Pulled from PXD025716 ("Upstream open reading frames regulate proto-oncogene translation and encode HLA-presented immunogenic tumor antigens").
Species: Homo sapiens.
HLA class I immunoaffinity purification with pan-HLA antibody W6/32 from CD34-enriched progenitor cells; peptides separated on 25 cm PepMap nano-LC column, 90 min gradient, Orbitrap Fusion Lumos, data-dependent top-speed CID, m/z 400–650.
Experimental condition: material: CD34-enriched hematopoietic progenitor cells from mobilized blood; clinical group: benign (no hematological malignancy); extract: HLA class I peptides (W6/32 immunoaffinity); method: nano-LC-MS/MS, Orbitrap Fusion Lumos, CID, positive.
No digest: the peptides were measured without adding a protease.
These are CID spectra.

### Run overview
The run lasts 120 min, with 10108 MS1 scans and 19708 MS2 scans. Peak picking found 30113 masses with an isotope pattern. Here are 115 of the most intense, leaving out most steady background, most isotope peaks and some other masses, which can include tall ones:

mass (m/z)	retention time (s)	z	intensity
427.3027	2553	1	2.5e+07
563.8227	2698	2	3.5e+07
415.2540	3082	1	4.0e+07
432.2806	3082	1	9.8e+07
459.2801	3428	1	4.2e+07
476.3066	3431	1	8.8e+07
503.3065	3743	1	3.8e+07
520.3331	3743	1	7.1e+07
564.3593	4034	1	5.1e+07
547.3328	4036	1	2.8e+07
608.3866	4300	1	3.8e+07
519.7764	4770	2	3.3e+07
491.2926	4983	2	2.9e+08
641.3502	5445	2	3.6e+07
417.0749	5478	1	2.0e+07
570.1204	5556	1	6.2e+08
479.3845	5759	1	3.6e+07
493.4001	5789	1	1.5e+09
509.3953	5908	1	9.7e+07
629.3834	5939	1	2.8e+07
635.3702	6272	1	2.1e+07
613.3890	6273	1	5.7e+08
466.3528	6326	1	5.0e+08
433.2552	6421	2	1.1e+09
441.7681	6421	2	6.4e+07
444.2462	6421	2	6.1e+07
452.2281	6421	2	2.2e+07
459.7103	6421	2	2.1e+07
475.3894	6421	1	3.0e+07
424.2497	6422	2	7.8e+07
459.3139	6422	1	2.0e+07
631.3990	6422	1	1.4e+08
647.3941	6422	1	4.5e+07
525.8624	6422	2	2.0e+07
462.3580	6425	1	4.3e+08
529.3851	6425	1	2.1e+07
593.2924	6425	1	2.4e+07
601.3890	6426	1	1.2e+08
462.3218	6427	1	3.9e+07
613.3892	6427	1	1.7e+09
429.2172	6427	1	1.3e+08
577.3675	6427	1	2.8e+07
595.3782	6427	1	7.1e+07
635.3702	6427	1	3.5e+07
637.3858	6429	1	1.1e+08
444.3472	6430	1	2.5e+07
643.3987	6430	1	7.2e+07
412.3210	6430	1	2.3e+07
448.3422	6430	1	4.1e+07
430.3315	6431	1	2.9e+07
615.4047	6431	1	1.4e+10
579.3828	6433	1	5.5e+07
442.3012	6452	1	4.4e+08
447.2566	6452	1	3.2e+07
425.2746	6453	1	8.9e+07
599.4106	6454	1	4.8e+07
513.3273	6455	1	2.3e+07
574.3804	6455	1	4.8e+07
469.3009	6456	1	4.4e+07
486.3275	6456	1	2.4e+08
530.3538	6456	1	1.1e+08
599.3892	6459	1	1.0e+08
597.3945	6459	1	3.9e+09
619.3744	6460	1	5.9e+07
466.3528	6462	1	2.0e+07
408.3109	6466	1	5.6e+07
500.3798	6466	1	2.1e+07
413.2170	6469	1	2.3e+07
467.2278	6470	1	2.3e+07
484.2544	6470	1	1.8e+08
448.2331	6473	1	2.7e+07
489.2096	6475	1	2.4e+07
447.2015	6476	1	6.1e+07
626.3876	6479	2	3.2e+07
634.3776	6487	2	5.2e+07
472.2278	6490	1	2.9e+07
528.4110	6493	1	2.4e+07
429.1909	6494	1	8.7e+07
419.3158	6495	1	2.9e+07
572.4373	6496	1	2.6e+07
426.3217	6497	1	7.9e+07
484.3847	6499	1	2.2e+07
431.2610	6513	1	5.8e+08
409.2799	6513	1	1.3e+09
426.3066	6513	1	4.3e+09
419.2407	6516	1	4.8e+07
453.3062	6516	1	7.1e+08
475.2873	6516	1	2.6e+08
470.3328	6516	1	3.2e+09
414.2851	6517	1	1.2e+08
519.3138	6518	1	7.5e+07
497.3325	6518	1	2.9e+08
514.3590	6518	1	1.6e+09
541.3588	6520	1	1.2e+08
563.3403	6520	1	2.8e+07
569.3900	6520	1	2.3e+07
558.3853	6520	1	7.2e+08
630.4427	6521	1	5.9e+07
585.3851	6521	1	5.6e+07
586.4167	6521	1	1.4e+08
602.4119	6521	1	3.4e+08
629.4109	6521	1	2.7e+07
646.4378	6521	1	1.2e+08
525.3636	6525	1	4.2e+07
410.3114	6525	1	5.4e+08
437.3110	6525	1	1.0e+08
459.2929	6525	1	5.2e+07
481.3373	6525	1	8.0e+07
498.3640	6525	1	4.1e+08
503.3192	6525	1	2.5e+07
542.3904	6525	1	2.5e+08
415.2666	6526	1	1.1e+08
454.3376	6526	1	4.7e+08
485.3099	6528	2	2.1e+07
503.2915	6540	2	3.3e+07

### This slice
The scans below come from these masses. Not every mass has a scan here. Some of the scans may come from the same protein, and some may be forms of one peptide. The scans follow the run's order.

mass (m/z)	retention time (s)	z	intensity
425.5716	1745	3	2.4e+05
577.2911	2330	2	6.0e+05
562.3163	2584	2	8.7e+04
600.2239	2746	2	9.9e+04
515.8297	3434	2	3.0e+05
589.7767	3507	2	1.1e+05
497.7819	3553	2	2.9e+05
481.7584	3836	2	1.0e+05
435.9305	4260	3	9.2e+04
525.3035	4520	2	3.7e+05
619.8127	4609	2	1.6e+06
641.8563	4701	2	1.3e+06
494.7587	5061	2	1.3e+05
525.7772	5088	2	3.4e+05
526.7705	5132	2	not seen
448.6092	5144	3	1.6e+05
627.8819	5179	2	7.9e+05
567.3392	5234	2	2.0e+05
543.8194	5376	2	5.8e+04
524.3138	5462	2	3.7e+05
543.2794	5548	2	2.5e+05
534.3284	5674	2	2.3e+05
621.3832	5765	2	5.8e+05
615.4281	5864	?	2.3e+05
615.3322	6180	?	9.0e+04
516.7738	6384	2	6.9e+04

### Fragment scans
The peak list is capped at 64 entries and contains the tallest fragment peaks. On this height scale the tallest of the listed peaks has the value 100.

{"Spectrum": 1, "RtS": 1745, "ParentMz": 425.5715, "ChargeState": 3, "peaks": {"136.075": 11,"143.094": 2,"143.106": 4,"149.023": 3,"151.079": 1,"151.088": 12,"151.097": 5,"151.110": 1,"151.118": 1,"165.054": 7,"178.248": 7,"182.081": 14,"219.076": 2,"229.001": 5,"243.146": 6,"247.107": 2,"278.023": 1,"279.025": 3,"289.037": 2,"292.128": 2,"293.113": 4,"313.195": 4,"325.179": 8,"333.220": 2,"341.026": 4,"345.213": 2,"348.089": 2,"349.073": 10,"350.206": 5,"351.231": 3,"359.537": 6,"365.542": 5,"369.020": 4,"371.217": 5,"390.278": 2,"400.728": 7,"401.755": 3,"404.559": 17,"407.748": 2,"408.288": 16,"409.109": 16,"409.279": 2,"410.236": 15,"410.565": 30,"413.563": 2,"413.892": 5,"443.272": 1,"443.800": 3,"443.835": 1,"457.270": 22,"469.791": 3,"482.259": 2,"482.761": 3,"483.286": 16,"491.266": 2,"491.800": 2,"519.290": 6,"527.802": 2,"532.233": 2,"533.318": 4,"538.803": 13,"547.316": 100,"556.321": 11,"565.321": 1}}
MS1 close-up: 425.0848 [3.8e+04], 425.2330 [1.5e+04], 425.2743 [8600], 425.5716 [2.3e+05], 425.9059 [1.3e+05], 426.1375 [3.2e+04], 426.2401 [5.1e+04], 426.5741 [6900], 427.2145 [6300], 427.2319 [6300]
Call: RTFKRLYQY (99%)
Fragment annotation:
mz,ion
136.075,imm Y
182.081,y1+
292.128,y2-H2O+
293.113,y2-NH3+
345.213,b5++
401.755,b6++
483.286,b7++
533.318,b4+
538.803,b8-NH3++
547.316,b8++

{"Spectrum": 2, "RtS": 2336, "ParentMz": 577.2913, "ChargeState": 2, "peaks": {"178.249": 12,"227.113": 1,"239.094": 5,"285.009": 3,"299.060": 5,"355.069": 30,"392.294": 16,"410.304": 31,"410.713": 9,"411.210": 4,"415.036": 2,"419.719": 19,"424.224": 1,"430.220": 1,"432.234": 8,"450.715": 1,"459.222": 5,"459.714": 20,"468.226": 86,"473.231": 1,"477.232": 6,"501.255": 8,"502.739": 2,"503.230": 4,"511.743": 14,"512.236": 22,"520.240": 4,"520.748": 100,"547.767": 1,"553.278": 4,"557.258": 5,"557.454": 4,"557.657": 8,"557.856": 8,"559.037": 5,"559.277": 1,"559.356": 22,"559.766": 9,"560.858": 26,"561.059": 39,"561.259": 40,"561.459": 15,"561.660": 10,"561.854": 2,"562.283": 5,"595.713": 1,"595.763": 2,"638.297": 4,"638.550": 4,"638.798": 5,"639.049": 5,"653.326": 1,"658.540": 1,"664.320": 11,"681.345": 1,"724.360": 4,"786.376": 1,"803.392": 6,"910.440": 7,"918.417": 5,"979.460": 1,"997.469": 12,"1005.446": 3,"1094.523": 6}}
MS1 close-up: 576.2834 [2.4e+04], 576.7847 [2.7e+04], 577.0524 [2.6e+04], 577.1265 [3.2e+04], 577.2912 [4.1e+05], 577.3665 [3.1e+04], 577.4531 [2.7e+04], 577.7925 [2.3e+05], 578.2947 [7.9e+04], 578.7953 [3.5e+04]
Call: RSWAYRDSL (99%)
Fragment annotation:
mz,ion
227.113,b2-NH3+
410.713,b6++
430.220,b3+
459.222,b7-H2O++
459.714,b7-NH3++
468.226,b7++
473.231,y4-NH3+
501.255,b4+
502.739,b8-H2O++
503.230,b8-NH3++
511.743,b8++
653.326,y5+
664.320,b5+
724.360,y6+
803.392,b6-NH3+
910.440,y7+
918.417,b7-NH3+
979.460,y8-H2O+
997.469,y8+
1005.446,b8-NH3+

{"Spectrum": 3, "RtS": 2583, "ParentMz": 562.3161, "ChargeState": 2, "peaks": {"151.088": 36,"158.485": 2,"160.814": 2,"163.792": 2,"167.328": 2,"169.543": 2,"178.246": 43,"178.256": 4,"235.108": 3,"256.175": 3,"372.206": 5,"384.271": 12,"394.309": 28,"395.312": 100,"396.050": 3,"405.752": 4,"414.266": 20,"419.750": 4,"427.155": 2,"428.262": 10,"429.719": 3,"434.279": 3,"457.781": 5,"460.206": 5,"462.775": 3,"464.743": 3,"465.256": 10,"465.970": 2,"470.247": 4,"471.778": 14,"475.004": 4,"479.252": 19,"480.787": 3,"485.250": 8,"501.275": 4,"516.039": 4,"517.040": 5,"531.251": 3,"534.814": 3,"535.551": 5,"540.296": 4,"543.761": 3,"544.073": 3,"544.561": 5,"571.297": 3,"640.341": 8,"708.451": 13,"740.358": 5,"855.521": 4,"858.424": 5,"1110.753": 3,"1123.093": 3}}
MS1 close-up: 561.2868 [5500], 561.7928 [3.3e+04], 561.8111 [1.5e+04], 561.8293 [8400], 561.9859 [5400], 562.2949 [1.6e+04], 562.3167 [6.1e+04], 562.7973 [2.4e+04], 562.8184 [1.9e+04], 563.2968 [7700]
Call: RVKPNIFSY (90%)
Fragment annotation:
mz,ion
256.175,b2+
384.271,b3+
419.750,b7-NH3++
428.262,b7++
462.775,b8-H2O++
471.778,b8++
708.451,b6+
740.358,y6+
855.521,b7+

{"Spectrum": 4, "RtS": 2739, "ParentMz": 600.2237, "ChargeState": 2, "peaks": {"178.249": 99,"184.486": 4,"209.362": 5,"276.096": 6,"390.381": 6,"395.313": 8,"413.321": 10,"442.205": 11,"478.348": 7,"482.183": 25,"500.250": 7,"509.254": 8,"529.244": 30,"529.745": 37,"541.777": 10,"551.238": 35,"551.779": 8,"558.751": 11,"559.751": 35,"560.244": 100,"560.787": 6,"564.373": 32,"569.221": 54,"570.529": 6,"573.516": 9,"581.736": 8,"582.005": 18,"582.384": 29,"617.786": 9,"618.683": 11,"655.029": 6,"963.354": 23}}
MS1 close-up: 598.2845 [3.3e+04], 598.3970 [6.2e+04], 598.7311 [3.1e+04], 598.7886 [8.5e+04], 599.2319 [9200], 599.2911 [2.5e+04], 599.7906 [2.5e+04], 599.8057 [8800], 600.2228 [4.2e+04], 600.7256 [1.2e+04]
Call: no peptide assigned

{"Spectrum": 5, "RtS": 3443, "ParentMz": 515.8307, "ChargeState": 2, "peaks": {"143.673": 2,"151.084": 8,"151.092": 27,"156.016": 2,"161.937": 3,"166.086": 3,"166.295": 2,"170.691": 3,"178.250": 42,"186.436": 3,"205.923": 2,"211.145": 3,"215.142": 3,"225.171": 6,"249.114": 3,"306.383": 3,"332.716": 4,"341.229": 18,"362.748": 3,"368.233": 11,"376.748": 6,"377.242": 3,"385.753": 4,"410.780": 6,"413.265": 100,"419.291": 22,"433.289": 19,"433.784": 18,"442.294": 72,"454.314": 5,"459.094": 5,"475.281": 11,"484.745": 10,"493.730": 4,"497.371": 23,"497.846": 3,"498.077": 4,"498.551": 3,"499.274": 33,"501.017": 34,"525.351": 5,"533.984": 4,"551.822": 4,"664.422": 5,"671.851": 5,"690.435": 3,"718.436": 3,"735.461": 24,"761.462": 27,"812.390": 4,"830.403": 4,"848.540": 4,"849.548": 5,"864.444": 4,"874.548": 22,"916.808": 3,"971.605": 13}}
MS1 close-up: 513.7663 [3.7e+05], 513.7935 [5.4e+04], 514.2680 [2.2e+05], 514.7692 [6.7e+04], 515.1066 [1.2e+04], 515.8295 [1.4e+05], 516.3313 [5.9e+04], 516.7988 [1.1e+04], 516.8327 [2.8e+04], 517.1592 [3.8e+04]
Call: RLALARALF (99%)
Fragment annotation:
mz,ion
166.086,y1+
332.716,b6-NH3++
341.229,b3+
368.233,b7-NH3++
376.748,b7++
433.289,b8++
454.314,b4+
525.351,b5+
664.422,b6-NH3+
690.435,y6+
735.461,b7-NH3+
761.462,y7+
848.540,b8-NH3+
874.548,y8+

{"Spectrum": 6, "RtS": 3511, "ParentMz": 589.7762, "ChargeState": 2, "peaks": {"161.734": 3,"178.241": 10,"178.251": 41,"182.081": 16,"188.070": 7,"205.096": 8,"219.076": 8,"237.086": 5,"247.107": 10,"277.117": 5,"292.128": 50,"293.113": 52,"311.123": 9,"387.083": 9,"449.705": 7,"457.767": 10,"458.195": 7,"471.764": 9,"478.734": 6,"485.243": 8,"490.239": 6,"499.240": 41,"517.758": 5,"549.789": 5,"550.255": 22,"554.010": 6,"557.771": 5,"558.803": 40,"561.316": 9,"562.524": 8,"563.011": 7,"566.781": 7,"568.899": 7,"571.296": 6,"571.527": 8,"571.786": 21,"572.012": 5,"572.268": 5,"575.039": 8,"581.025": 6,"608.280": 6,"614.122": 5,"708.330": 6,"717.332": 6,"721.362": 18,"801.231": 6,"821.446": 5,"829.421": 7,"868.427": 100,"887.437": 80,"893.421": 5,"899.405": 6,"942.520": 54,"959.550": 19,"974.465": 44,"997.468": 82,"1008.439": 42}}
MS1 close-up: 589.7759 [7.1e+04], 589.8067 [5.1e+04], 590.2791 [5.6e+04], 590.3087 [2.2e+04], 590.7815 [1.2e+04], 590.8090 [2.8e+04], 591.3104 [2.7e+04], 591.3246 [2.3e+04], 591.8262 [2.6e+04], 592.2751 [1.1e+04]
Call: AVDGQHLFEY (99%)
Fragment annotation:
mz,ion
182.081,y1+
293.113,y2-H2O+
311.123,y2+
458.195,y3+
490.239,b9-H2O++
499.240,b9++
608.280,b6+
708.330,y5+
721.362,b7+
868.427,b8+
893.421,y7+
997.468,b9+
1008.439,y8+

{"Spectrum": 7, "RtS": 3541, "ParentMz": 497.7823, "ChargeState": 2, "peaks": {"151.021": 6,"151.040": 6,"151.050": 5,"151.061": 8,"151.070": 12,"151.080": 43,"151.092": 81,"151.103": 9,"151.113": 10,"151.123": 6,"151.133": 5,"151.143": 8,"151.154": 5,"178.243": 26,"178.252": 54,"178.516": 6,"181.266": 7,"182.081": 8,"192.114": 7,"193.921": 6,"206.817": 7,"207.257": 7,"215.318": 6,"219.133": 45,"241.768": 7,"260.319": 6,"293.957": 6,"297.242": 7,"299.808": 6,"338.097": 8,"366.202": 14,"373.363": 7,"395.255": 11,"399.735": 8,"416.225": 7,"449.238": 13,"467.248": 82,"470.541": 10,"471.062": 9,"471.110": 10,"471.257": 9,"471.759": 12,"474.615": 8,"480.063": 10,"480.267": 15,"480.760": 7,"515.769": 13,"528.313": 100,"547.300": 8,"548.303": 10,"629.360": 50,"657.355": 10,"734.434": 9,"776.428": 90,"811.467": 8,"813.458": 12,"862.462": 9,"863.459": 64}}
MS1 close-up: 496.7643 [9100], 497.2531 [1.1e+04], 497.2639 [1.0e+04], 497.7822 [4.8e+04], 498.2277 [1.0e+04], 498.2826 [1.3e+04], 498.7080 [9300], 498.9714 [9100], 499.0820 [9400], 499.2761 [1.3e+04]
Call: KTANITFSL (99%)
Fragment annotation:
mz,ion
219.133,y2+
366.202,y3+
449.238,y4-H2O+
467.248,y4+
528.313,b5+
629.360,b6+
776.428,b7+
863.459,b8+

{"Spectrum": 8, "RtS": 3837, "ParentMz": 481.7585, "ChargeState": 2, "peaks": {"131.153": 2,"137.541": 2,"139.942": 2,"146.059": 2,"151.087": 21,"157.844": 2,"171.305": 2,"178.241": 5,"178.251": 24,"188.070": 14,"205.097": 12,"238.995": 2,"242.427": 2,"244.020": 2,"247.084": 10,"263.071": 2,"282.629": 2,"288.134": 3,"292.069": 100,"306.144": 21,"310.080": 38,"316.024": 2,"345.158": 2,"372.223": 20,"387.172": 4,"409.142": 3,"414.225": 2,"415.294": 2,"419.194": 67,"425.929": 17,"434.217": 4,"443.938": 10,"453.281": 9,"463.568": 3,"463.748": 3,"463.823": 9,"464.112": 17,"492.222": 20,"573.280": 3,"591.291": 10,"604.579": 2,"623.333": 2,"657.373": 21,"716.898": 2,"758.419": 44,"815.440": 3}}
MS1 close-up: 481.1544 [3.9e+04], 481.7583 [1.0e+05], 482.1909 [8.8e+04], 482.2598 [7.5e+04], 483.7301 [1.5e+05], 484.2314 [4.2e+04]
Call: KSGVVWTW (99%)
Fragment annotation:
mz,ion
205.097,y1+
288.134,y2-H2O+
306.144,y2+
372.223,b4+
453.281,b5-H2O+
492.222,y3+
573.280,y4-H2O+
591.291,y4+
657.373,b6+
758.419,b7+

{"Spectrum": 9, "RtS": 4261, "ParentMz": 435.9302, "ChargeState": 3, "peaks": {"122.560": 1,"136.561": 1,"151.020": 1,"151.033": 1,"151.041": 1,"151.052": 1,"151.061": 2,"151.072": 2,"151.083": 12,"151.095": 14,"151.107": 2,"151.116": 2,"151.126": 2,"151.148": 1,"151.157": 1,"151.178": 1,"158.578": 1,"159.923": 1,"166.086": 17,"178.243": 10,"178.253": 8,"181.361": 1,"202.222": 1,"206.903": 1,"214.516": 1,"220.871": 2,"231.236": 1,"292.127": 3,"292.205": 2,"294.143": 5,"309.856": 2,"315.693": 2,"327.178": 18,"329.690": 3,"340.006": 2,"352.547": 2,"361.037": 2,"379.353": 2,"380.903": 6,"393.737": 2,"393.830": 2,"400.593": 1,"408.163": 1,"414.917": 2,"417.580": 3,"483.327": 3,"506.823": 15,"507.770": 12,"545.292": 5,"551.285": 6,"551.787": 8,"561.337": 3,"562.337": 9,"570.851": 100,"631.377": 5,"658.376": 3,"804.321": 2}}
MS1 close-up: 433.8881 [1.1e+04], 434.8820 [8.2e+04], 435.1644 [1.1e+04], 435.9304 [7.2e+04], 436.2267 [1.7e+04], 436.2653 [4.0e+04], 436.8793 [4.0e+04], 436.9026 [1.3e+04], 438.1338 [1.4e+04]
Call: KTLSDIKLLQF (99%)
Fragment annotation:
mz,ion
166.086,y1+
294.143,y2+
329.690,b6++
393.737,b7++
483.327,int. KLLQ
506.823,b9++
545.292,b5+
562.337,b10-NH3++
570.851,b10++
631.377,y5-NH3+
658.376,b6+

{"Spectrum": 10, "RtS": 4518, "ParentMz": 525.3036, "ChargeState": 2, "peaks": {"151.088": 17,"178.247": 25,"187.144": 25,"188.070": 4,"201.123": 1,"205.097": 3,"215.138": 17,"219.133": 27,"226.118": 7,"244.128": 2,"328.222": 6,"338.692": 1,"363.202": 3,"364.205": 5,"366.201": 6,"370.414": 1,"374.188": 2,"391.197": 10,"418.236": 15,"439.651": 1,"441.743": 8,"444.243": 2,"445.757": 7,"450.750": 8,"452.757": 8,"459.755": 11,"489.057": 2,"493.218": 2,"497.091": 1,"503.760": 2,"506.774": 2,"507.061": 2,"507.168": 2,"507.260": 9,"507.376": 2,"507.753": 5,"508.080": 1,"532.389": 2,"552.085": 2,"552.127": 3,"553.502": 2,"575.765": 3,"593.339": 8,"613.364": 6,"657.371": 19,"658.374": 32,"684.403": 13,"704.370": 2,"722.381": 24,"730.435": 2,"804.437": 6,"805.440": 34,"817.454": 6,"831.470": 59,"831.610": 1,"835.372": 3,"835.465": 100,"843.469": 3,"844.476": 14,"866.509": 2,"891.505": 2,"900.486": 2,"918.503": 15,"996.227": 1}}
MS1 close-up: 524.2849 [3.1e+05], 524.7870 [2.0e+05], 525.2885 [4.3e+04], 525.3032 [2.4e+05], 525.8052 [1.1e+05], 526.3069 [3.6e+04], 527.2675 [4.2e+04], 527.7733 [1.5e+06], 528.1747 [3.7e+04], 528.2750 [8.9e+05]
Call: TLLERAFSL (99%)
Fragment annotation:
mz,ion
187.144,a2+
201.123,y2-H2O+
215.138,b2+
219.133,y2+
328.222,b3+
366.201,y3+
418.236,y7++
450.750,b8-H2O++
459.755,b8++
593.339,y5+
613.364,b5+
684.403,b6+
704.370,y6-H2O+
722.381,y6+
817.454,y7-H2O+
831.470,b7+
835.465,y7+
900.486,b8-H2O+
918.503,b8+
Likely interfering peptide: GSVFPKLNW (2+), giving y1+ 205.097, b3+ 244.128, b4+ 391.197, y5+ 657.371, y6+ 804.437, b8+ 843.469

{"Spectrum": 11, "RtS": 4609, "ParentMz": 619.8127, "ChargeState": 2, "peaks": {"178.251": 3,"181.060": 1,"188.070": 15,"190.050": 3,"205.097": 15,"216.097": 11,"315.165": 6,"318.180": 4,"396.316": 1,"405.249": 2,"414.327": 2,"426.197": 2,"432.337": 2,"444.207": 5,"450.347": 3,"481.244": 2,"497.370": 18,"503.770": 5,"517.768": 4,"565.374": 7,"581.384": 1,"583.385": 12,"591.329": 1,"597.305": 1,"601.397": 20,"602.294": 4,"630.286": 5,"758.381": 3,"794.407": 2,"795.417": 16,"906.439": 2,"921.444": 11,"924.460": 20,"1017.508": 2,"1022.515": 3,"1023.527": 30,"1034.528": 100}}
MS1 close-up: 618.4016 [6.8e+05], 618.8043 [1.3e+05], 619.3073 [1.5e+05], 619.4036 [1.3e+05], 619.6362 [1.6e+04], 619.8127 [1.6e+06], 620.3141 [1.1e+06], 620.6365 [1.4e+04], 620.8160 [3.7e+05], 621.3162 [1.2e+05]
Call: SQVEWKYIW (99%)
Fragment annotation:
mz,ion
205.097,y1+
216.097,b2+
315.165,b3+
318.180,y2+
405.249,int. KYI
426.197,b4-H2O+
444.207,b4+
481.244,y3+
517.768,b8++
591.329,y4-H2O+
602.294,a5+
630.286,b5+
758.381,b6+
795.417,y5+
921.444,b7+
924.460,y6+
1017.508,b8-NH3+
1023.527,y7+
1034.528,b8+

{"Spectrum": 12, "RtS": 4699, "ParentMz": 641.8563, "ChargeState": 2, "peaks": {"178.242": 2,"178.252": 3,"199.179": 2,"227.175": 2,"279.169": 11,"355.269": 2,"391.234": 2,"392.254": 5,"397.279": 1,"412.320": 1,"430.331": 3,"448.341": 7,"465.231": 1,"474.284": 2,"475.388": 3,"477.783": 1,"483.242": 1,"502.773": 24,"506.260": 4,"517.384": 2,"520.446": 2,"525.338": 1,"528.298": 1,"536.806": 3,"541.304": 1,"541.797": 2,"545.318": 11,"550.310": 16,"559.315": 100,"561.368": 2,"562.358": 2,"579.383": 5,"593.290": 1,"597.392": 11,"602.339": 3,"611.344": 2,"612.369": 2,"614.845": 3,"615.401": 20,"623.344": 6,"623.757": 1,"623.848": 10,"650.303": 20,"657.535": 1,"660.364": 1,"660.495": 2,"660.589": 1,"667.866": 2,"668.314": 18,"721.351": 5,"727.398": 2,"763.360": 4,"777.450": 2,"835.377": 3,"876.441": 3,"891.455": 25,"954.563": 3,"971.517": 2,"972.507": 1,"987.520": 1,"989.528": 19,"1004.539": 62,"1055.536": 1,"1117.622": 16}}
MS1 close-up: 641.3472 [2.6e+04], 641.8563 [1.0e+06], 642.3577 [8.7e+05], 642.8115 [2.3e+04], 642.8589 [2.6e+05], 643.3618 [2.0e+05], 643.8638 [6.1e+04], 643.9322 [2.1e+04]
Call: KVYDSQGLLIF (99%)
Fragment annotation:
mz,ion
199.179,int. LL-CO
227.175,int. LL
279.169,y2+
391.234,b3+
392.254,y3+
397.279,int. GLLI
502.773,b9++
506.260,b4+
550.310,b10-H2O++
559.315,b10++
562.358,y5+
593.290,b5+
721.351,b6+
777.450,y7+
891.455,b8+
987.520,b9-NH3+
1004.539,b9+
1055.536,y9+
1117.622,b10+

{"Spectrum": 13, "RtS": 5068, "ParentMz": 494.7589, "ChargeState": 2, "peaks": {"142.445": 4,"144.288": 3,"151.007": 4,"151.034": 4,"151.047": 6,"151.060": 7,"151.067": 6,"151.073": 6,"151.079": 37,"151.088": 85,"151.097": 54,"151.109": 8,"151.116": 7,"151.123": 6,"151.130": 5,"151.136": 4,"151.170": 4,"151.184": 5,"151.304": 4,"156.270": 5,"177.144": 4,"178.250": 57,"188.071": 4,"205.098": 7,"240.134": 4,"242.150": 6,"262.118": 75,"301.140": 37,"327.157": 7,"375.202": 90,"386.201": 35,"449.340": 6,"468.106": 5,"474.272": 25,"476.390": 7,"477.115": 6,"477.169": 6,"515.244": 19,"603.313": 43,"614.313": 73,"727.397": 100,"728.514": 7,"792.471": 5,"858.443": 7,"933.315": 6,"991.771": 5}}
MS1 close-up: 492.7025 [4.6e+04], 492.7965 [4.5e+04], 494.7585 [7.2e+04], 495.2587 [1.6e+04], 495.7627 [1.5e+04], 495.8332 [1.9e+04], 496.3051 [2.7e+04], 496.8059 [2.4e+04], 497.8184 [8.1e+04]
Call: GSLQEVIGW (99%)
Fragment annotation:
mz,ion
205.098,y1+
240.134,b3-H2O+
242.150,int. LQ
262.118,y2+
375.202,y3+
386.201,b4+
474.272,y4+
515.244,b5+
603.313,y5+
614.313,b6+
727.397,b7+

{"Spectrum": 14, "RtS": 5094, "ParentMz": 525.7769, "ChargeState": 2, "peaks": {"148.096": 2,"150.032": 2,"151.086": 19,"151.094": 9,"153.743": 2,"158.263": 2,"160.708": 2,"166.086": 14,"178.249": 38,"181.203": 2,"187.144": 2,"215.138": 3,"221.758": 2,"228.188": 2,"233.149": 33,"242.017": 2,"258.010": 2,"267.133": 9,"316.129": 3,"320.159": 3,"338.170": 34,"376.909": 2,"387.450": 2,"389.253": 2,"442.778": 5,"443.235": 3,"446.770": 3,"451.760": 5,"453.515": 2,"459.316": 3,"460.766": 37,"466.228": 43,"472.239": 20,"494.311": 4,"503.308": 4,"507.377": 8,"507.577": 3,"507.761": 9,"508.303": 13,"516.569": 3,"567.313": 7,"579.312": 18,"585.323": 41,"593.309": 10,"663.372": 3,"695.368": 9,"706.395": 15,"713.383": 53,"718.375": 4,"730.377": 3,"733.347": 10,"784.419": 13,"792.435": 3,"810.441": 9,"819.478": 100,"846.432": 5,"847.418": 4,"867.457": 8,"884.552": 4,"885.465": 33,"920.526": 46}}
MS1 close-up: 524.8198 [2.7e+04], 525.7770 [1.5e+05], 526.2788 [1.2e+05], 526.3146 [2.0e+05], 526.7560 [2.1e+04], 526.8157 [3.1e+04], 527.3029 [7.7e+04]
Call: VSIGDLQATF (99%)
Fragment annotation:
mz,ion
166.086,y1+
267.133,y2+
320.159,y3-H2O+
338.170,y3+
466.228,y4+
472.239,b5+
567.313,b6-H2O+
579.312,y5+
585.323,b6+
695.368,b7-H2O+
713.383,b7+
733.347,y7-H2O+
784.419,b8+
846.432,y8-H2O+
847.418,y8-NH3+
867.457,b9-H2O+
885.465,b9+
Likely interfering peptide: KLFGM[Oxidation]IITI (2+), giving y2+ 233.149, b3+ 389.253, y4+ 459.316, b5+ 593.309, y6+ 663.372, b6+ 706.395, y7+ 810.441, b7+ 819.478, b8+ 920.526

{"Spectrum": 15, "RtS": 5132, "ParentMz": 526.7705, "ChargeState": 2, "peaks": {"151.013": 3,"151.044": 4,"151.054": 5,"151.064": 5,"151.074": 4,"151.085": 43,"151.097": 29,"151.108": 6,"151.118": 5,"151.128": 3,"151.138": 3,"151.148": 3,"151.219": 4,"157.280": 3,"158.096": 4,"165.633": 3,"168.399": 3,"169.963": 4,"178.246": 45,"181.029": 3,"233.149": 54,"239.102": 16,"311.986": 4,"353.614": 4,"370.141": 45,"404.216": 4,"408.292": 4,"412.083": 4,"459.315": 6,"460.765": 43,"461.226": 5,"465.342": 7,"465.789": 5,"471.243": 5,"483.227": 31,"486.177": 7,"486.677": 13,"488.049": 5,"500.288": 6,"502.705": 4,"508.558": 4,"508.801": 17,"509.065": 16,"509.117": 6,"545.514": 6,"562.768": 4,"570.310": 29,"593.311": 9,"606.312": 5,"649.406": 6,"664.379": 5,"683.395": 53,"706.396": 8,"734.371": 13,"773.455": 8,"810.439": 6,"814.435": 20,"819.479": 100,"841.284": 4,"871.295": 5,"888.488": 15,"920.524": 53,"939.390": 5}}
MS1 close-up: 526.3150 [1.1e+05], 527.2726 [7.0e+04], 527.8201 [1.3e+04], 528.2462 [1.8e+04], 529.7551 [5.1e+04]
Call: ILDEVIMGY (99%)
Fragment annotation:
mz,ion
239.102,y2+
370.141,y3+
471.243,b4+
483.227,y4+
570.310,b5+
683.395,b6+
814.435,b7+
Likely interfering peptide: KLFGM[Oxidation]IITI (2+), giving y2+ 233.149, y4+ 459.315, b5+ 593.311, b6+ 706.396, y7+ 810.439, b7+ 819.479, b8+ 920.524

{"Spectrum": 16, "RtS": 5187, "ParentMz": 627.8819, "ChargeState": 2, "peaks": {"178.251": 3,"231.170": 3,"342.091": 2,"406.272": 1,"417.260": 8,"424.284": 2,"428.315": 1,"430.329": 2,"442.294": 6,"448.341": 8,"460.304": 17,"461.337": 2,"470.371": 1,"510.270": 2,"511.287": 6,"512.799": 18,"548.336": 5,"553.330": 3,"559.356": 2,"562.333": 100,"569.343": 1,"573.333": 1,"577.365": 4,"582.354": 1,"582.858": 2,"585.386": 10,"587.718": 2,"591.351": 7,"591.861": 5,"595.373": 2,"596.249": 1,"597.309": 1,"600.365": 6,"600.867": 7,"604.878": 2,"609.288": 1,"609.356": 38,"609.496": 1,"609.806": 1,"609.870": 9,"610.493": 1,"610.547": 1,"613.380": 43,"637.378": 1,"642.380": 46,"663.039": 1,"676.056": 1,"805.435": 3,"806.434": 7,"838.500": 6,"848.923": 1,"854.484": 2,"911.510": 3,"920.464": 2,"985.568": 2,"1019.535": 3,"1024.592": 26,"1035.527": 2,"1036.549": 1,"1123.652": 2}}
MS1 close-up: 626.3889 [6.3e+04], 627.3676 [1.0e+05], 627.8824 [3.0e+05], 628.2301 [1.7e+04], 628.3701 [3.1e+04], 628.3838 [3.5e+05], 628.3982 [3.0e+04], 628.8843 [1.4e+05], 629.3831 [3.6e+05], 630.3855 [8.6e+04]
Call: RLFPVPGSGLVL (99%)
Fragment annotation:
mz,ion
231.170,y2+
417.260,b3+
511.287,int. PGSGLV
512.799,b10++
553.330,b11-H2O++
562.333,b11++
585.386,a5+
595.373,b5-H2O+
613.380,b5+
642.380,y7+
838.500,y9+
854.484,b8+
911.510,b9+
985.568,y10+
1024.592,b10+
1123.652,b11+

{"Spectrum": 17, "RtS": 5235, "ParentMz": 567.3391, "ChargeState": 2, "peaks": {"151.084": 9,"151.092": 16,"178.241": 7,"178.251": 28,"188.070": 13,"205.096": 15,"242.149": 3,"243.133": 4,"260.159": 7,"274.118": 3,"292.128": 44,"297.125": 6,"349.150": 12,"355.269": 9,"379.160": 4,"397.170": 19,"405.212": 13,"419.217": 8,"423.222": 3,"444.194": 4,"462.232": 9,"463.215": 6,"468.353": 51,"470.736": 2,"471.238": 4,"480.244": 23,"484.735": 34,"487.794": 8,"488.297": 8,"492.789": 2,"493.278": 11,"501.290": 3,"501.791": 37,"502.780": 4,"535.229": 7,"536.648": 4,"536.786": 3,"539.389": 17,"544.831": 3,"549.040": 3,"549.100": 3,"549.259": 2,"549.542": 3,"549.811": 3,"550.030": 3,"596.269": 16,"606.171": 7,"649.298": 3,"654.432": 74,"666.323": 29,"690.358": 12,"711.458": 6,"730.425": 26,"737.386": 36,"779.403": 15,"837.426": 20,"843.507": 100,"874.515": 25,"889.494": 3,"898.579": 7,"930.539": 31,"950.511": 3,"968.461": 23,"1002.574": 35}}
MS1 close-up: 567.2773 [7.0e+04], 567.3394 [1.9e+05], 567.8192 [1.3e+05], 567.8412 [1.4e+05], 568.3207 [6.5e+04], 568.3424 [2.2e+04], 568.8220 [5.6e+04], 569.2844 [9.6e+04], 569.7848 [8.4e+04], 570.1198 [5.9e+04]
Call: KLLLWGYQL (99%)
Fragment annotation:
mz,ion
242.149,y2-H2O+
243.133,y2-NH3+
260.159,y2+
349.150,int. GYQ
355.269,b3+
423.222,y3+
462.232,y4-H2O+
463.215,y4-NH3+
468.353,b4+
480.244,y4+
492.789,b8-H2O++
493.278,b8-NH3++
501.791,b8++
535.229,int. WGYQ
649.298,y5-NH3+
654.432,b5+
666.323,y5+
711.458,b6+
779.403,y6+
874.515,b7+
1002.574,b8+
Likely interfering peptide: ALFRELISW (2+), giving y1+ 205.096, y2+ 292.128, y3+ 405.212, b4+ 488.297, b6+ 730.425, b7+ 843.507, b8+ 930.539, y7+ 950.511

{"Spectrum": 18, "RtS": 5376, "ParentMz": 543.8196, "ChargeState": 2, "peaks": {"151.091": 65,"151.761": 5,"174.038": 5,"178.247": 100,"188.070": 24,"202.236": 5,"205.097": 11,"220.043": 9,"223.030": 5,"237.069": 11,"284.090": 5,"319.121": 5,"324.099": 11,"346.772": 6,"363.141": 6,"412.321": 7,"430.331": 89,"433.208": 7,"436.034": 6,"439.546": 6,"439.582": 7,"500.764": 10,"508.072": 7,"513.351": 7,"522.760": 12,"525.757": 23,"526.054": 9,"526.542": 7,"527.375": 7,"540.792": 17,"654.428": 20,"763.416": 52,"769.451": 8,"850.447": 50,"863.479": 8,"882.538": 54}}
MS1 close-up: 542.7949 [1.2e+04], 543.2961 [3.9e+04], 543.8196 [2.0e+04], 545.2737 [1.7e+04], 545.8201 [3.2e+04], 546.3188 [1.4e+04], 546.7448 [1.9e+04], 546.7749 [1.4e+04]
Call: RSLLAIDLW (65%)
Fragment annotation:
mz,ion
205.097,y1+
433.208,y3+
654.428,b6+
769.451,b7+
882.538,b8+

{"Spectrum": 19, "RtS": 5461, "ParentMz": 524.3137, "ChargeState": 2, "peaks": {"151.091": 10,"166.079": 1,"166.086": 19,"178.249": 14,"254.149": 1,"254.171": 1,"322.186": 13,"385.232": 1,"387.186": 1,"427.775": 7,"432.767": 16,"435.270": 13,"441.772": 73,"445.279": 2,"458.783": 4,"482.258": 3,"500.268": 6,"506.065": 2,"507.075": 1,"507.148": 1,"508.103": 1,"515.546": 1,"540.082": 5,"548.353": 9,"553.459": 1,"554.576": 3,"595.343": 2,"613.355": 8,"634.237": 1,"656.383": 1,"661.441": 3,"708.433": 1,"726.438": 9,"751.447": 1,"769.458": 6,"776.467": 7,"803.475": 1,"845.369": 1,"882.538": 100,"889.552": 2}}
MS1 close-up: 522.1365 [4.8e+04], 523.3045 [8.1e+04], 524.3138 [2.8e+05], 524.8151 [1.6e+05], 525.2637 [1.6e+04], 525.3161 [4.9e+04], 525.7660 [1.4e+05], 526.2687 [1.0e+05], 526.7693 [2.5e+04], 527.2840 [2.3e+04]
Call: ASLDLLLRF (99%)
Fragment annotation:
mz,ion
166.086,y1+
254.149,b3-H2O+
322.186,y2+
387.186,b4+
432.767,b8-H2O++
435.270,y3+
441.772,b8++
445.279,y7++
482.258,b5-H2O+
500.268,b5+
548.353,y4+
595.343,b6-H2O+
613.355,b6+
661.441,y5+
708.433,b7-H2O+
726.438,b7+
776.467,y6+
882.538,b8+
889.552,y7+

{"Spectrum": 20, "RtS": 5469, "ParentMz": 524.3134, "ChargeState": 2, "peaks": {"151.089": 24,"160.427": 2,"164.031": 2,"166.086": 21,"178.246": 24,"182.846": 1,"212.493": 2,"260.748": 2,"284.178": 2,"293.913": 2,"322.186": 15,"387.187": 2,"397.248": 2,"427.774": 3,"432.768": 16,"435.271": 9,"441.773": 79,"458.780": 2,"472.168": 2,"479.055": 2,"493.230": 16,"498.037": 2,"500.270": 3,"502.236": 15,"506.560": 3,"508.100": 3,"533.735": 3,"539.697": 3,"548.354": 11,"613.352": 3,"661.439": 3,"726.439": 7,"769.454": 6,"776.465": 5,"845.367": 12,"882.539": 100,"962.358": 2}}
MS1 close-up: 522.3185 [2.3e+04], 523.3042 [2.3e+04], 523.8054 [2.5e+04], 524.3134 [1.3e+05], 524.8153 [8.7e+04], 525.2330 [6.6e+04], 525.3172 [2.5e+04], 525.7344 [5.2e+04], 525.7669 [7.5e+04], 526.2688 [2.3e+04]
The same precursor as scan 19 and at about the same time. Shared peaks include scan 19's b8+, b8++, y1+, y2+, y3+, y4+, y5+ and y6+.
Call: ASLDLLLRF (99%)
Fragment annotation:
mz,ion
166.086,y1+
322.186,y2+
387.187,b4+
432.768,b8-H2O++
435.271,y3+
441.773,b8++
500.270,b5+
548.354,y4+
613.352,b6+
661.439,y5+
726.439,b7+
776.465,y6+
882.539,b8+

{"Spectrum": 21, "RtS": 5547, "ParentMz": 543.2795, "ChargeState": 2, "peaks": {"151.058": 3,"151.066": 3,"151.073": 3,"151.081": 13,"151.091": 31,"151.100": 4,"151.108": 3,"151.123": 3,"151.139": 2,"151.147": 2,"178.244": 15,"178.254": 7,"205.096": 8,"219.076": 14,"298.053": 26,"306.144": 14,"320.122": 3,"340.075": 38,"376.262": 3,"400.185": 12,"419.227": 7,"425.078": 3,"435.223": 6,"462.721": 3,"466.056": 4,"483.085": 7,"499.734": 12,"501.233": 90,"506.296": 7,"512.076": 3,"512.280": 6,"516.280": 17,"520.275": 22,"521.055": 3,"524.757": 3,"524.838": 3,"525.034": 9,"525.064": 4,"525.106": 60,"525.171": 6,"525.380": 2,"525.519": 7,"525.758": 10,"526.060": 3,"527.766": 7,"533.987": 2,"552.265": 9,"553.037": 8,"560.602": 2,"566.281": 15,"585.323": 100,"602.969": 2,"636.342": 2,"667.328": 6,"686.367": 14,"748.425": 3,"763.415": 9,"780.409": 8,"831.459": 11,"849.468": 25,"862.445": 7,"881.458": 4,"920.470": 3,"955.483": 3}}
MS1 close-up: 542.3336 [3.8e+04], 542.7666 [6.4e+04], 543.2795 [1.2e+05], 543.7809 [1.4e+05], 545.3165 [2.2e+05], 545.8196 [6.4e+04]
Call: TLQEITFSF (30%); FASLTFEGTL (25%)
Another sequence also explains some of the peaks.
Fragment annotation under the best match:
mz,ion
400.185,y3+
501.233,y4+
585.323,b5+
686.367,b6+
920.470,b8+

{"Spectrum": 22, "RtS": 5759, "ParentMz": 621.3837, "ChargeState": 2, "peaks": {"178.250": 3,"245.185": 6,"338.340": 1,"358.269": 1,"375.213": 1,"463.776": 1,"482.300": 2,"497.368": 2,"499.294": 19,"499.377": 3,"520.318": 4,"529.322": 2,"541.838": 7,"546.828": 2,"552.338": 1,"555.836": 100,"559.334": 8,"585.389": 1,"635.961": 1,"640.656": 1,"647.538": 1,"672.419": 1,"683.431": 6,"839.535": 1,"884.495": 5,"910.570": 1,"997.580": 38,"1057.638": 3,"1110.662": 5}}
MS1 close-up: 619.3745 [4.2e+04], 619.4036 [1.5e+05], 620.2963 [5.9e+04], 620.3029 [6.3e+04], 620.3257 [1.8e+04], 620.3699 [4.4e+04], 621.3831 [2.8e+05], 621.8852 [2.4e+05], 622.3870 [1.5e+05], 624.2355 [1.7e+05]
Call: ALFARPDLLLL (99%)
Fragment annotation:
mz,ion
245.185,y2+
358.269,y3+
375.213,int. FAR
499.294,b9++
520.318,y9-H2O++
529.322,y9++
546.828,b10-H2O++
552.338,int. PDLLL
555.836,b10++
559.334,b5+
683.431,y6+
839.535,y7+
884.495,b8+
910.570,y8+
997.580,b9+
1057.638,y9+
1110.662,b10+

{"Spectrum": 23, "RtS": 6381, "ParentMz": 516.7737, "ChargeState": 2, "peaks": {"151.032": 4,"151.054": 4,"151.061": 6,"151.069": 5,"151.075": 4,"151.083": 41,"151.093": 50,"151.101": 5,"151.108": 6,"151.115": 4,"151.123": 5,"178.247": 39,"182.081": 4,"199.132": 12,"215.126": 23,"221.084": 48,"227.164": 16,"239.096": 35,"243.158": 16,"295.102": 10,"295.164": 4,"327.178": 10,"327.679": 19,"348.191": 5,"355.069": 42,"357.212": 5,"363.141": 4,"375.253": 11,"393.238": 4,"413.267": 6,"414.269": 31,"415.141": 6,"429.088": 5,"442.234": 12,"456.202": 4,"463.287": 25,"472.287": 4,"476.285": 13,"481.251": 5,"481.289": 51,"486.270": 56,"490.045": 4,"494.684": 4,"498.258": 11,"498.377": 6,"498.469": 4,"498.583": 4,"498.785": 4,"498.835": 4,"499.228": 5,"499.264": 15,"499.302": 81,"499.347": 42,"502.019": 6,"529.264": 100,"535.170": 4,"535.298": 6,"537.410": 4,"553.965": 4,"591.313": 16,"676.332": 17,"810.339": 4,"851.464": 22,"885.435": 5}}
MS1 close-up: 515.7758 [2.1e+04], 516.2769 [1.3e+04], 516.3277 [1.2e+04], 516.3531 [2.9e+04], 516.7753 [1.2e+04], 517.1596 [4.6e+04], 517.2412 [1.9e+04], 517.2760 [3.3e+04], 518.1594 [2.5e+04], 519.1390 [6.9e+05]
Call: ATALFSFLY (99%)
Fragment annotation:
mz,ion
182.081,y1+
295.164,y2+
348.191,int. LFS
357.212,b4+
442.234,y3+
486.270,b5-H2O+
529.264,y4+
591.313,b6+
676.332,y5+
851.464,b8+

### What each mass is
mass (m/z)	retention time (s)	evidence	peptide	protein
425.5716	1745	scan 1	RTFKRLYQY	GTF3C1
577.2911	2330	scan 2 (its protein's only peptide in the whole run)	RSWAYRDSL	EPSTI1 (rests on one peptide)
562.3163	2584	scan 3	RVKPNIFSY	PUS7
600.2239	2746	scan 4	no label	-
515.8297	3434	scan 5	RLALARALF	ABCF3
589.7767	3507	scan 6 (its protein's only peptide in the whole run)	AVDGQHLFEY	LGALS9 (rests on one peptide)
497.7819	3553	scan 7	KTANITFSL	PPP6R1
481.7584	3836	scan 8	KSGVVWTW	HERC2
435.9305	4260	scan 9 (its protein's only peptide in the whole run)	KTLSDIKLLQF	FPGT (rests on one peptide)
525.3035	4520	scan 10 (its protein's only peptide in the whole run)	TLLERAFSL	TTC21B (rests on one peptide)
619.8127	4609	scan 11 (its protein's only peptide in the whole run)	SQVEWKYIW	NEMP2 (rests on one peptide)
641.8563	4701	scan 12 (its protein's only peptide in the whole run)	KVYDSQGLLIF	ARL14EP (rests on one peptide)
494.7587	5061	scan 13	GSLQEVIGW	HERC2
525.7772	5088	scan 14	VSIGDLQATF	PPP6R1
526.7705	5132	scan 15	ILDEVIMGY	KIF11
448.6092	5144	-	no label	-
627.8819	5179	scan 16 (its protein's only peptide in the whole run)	RLFPVPGSGLVL	LAMP2 (rests on one peptide)
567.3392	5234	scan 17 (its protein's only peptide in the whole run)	KLLLWGYQL	ZSCAN18 (rests on one peptide)
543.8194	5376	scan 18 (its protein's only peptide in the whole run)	RSLLAIDLW (uncertain)	PLPP6, if the peptide is right (rests on one peptide)
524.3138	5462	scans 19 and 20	ASLDLLLRF	HERC2
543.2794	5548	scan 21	TLQEITFSF (only a guess)	LRRC41, if the peptide is right
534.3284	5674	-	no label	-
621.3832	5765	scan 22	ALFARPDLLLL	ABCF3
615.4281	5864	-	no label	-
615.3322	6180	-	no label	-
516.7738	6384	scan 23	ATALFSFLY	HUWE1

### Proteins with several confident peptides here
- Scans 5 and 22: 2 peptides of ATP-binding cassette sub-family F member 3 (ABCF3, Q9NUQ8). These scans cover residues 335-351 of its 709 residues.
- Scans 7 and 14: 2 peptides of Serine/threonine-protein phosphatase 6 regulatory subunit 1 (PPP6R1, Q9UPN7). These scans cover residues 589-597 and 799-808 of its 881 residues.
- Scans 8, 13, 19 and 20: 3 peptides of E3 ubiquitin-protein ligase HERC2 (HERC2, O95714). These scans cover residues 420-428, 1049-1057 and 3222-3229 of its 4834 residues.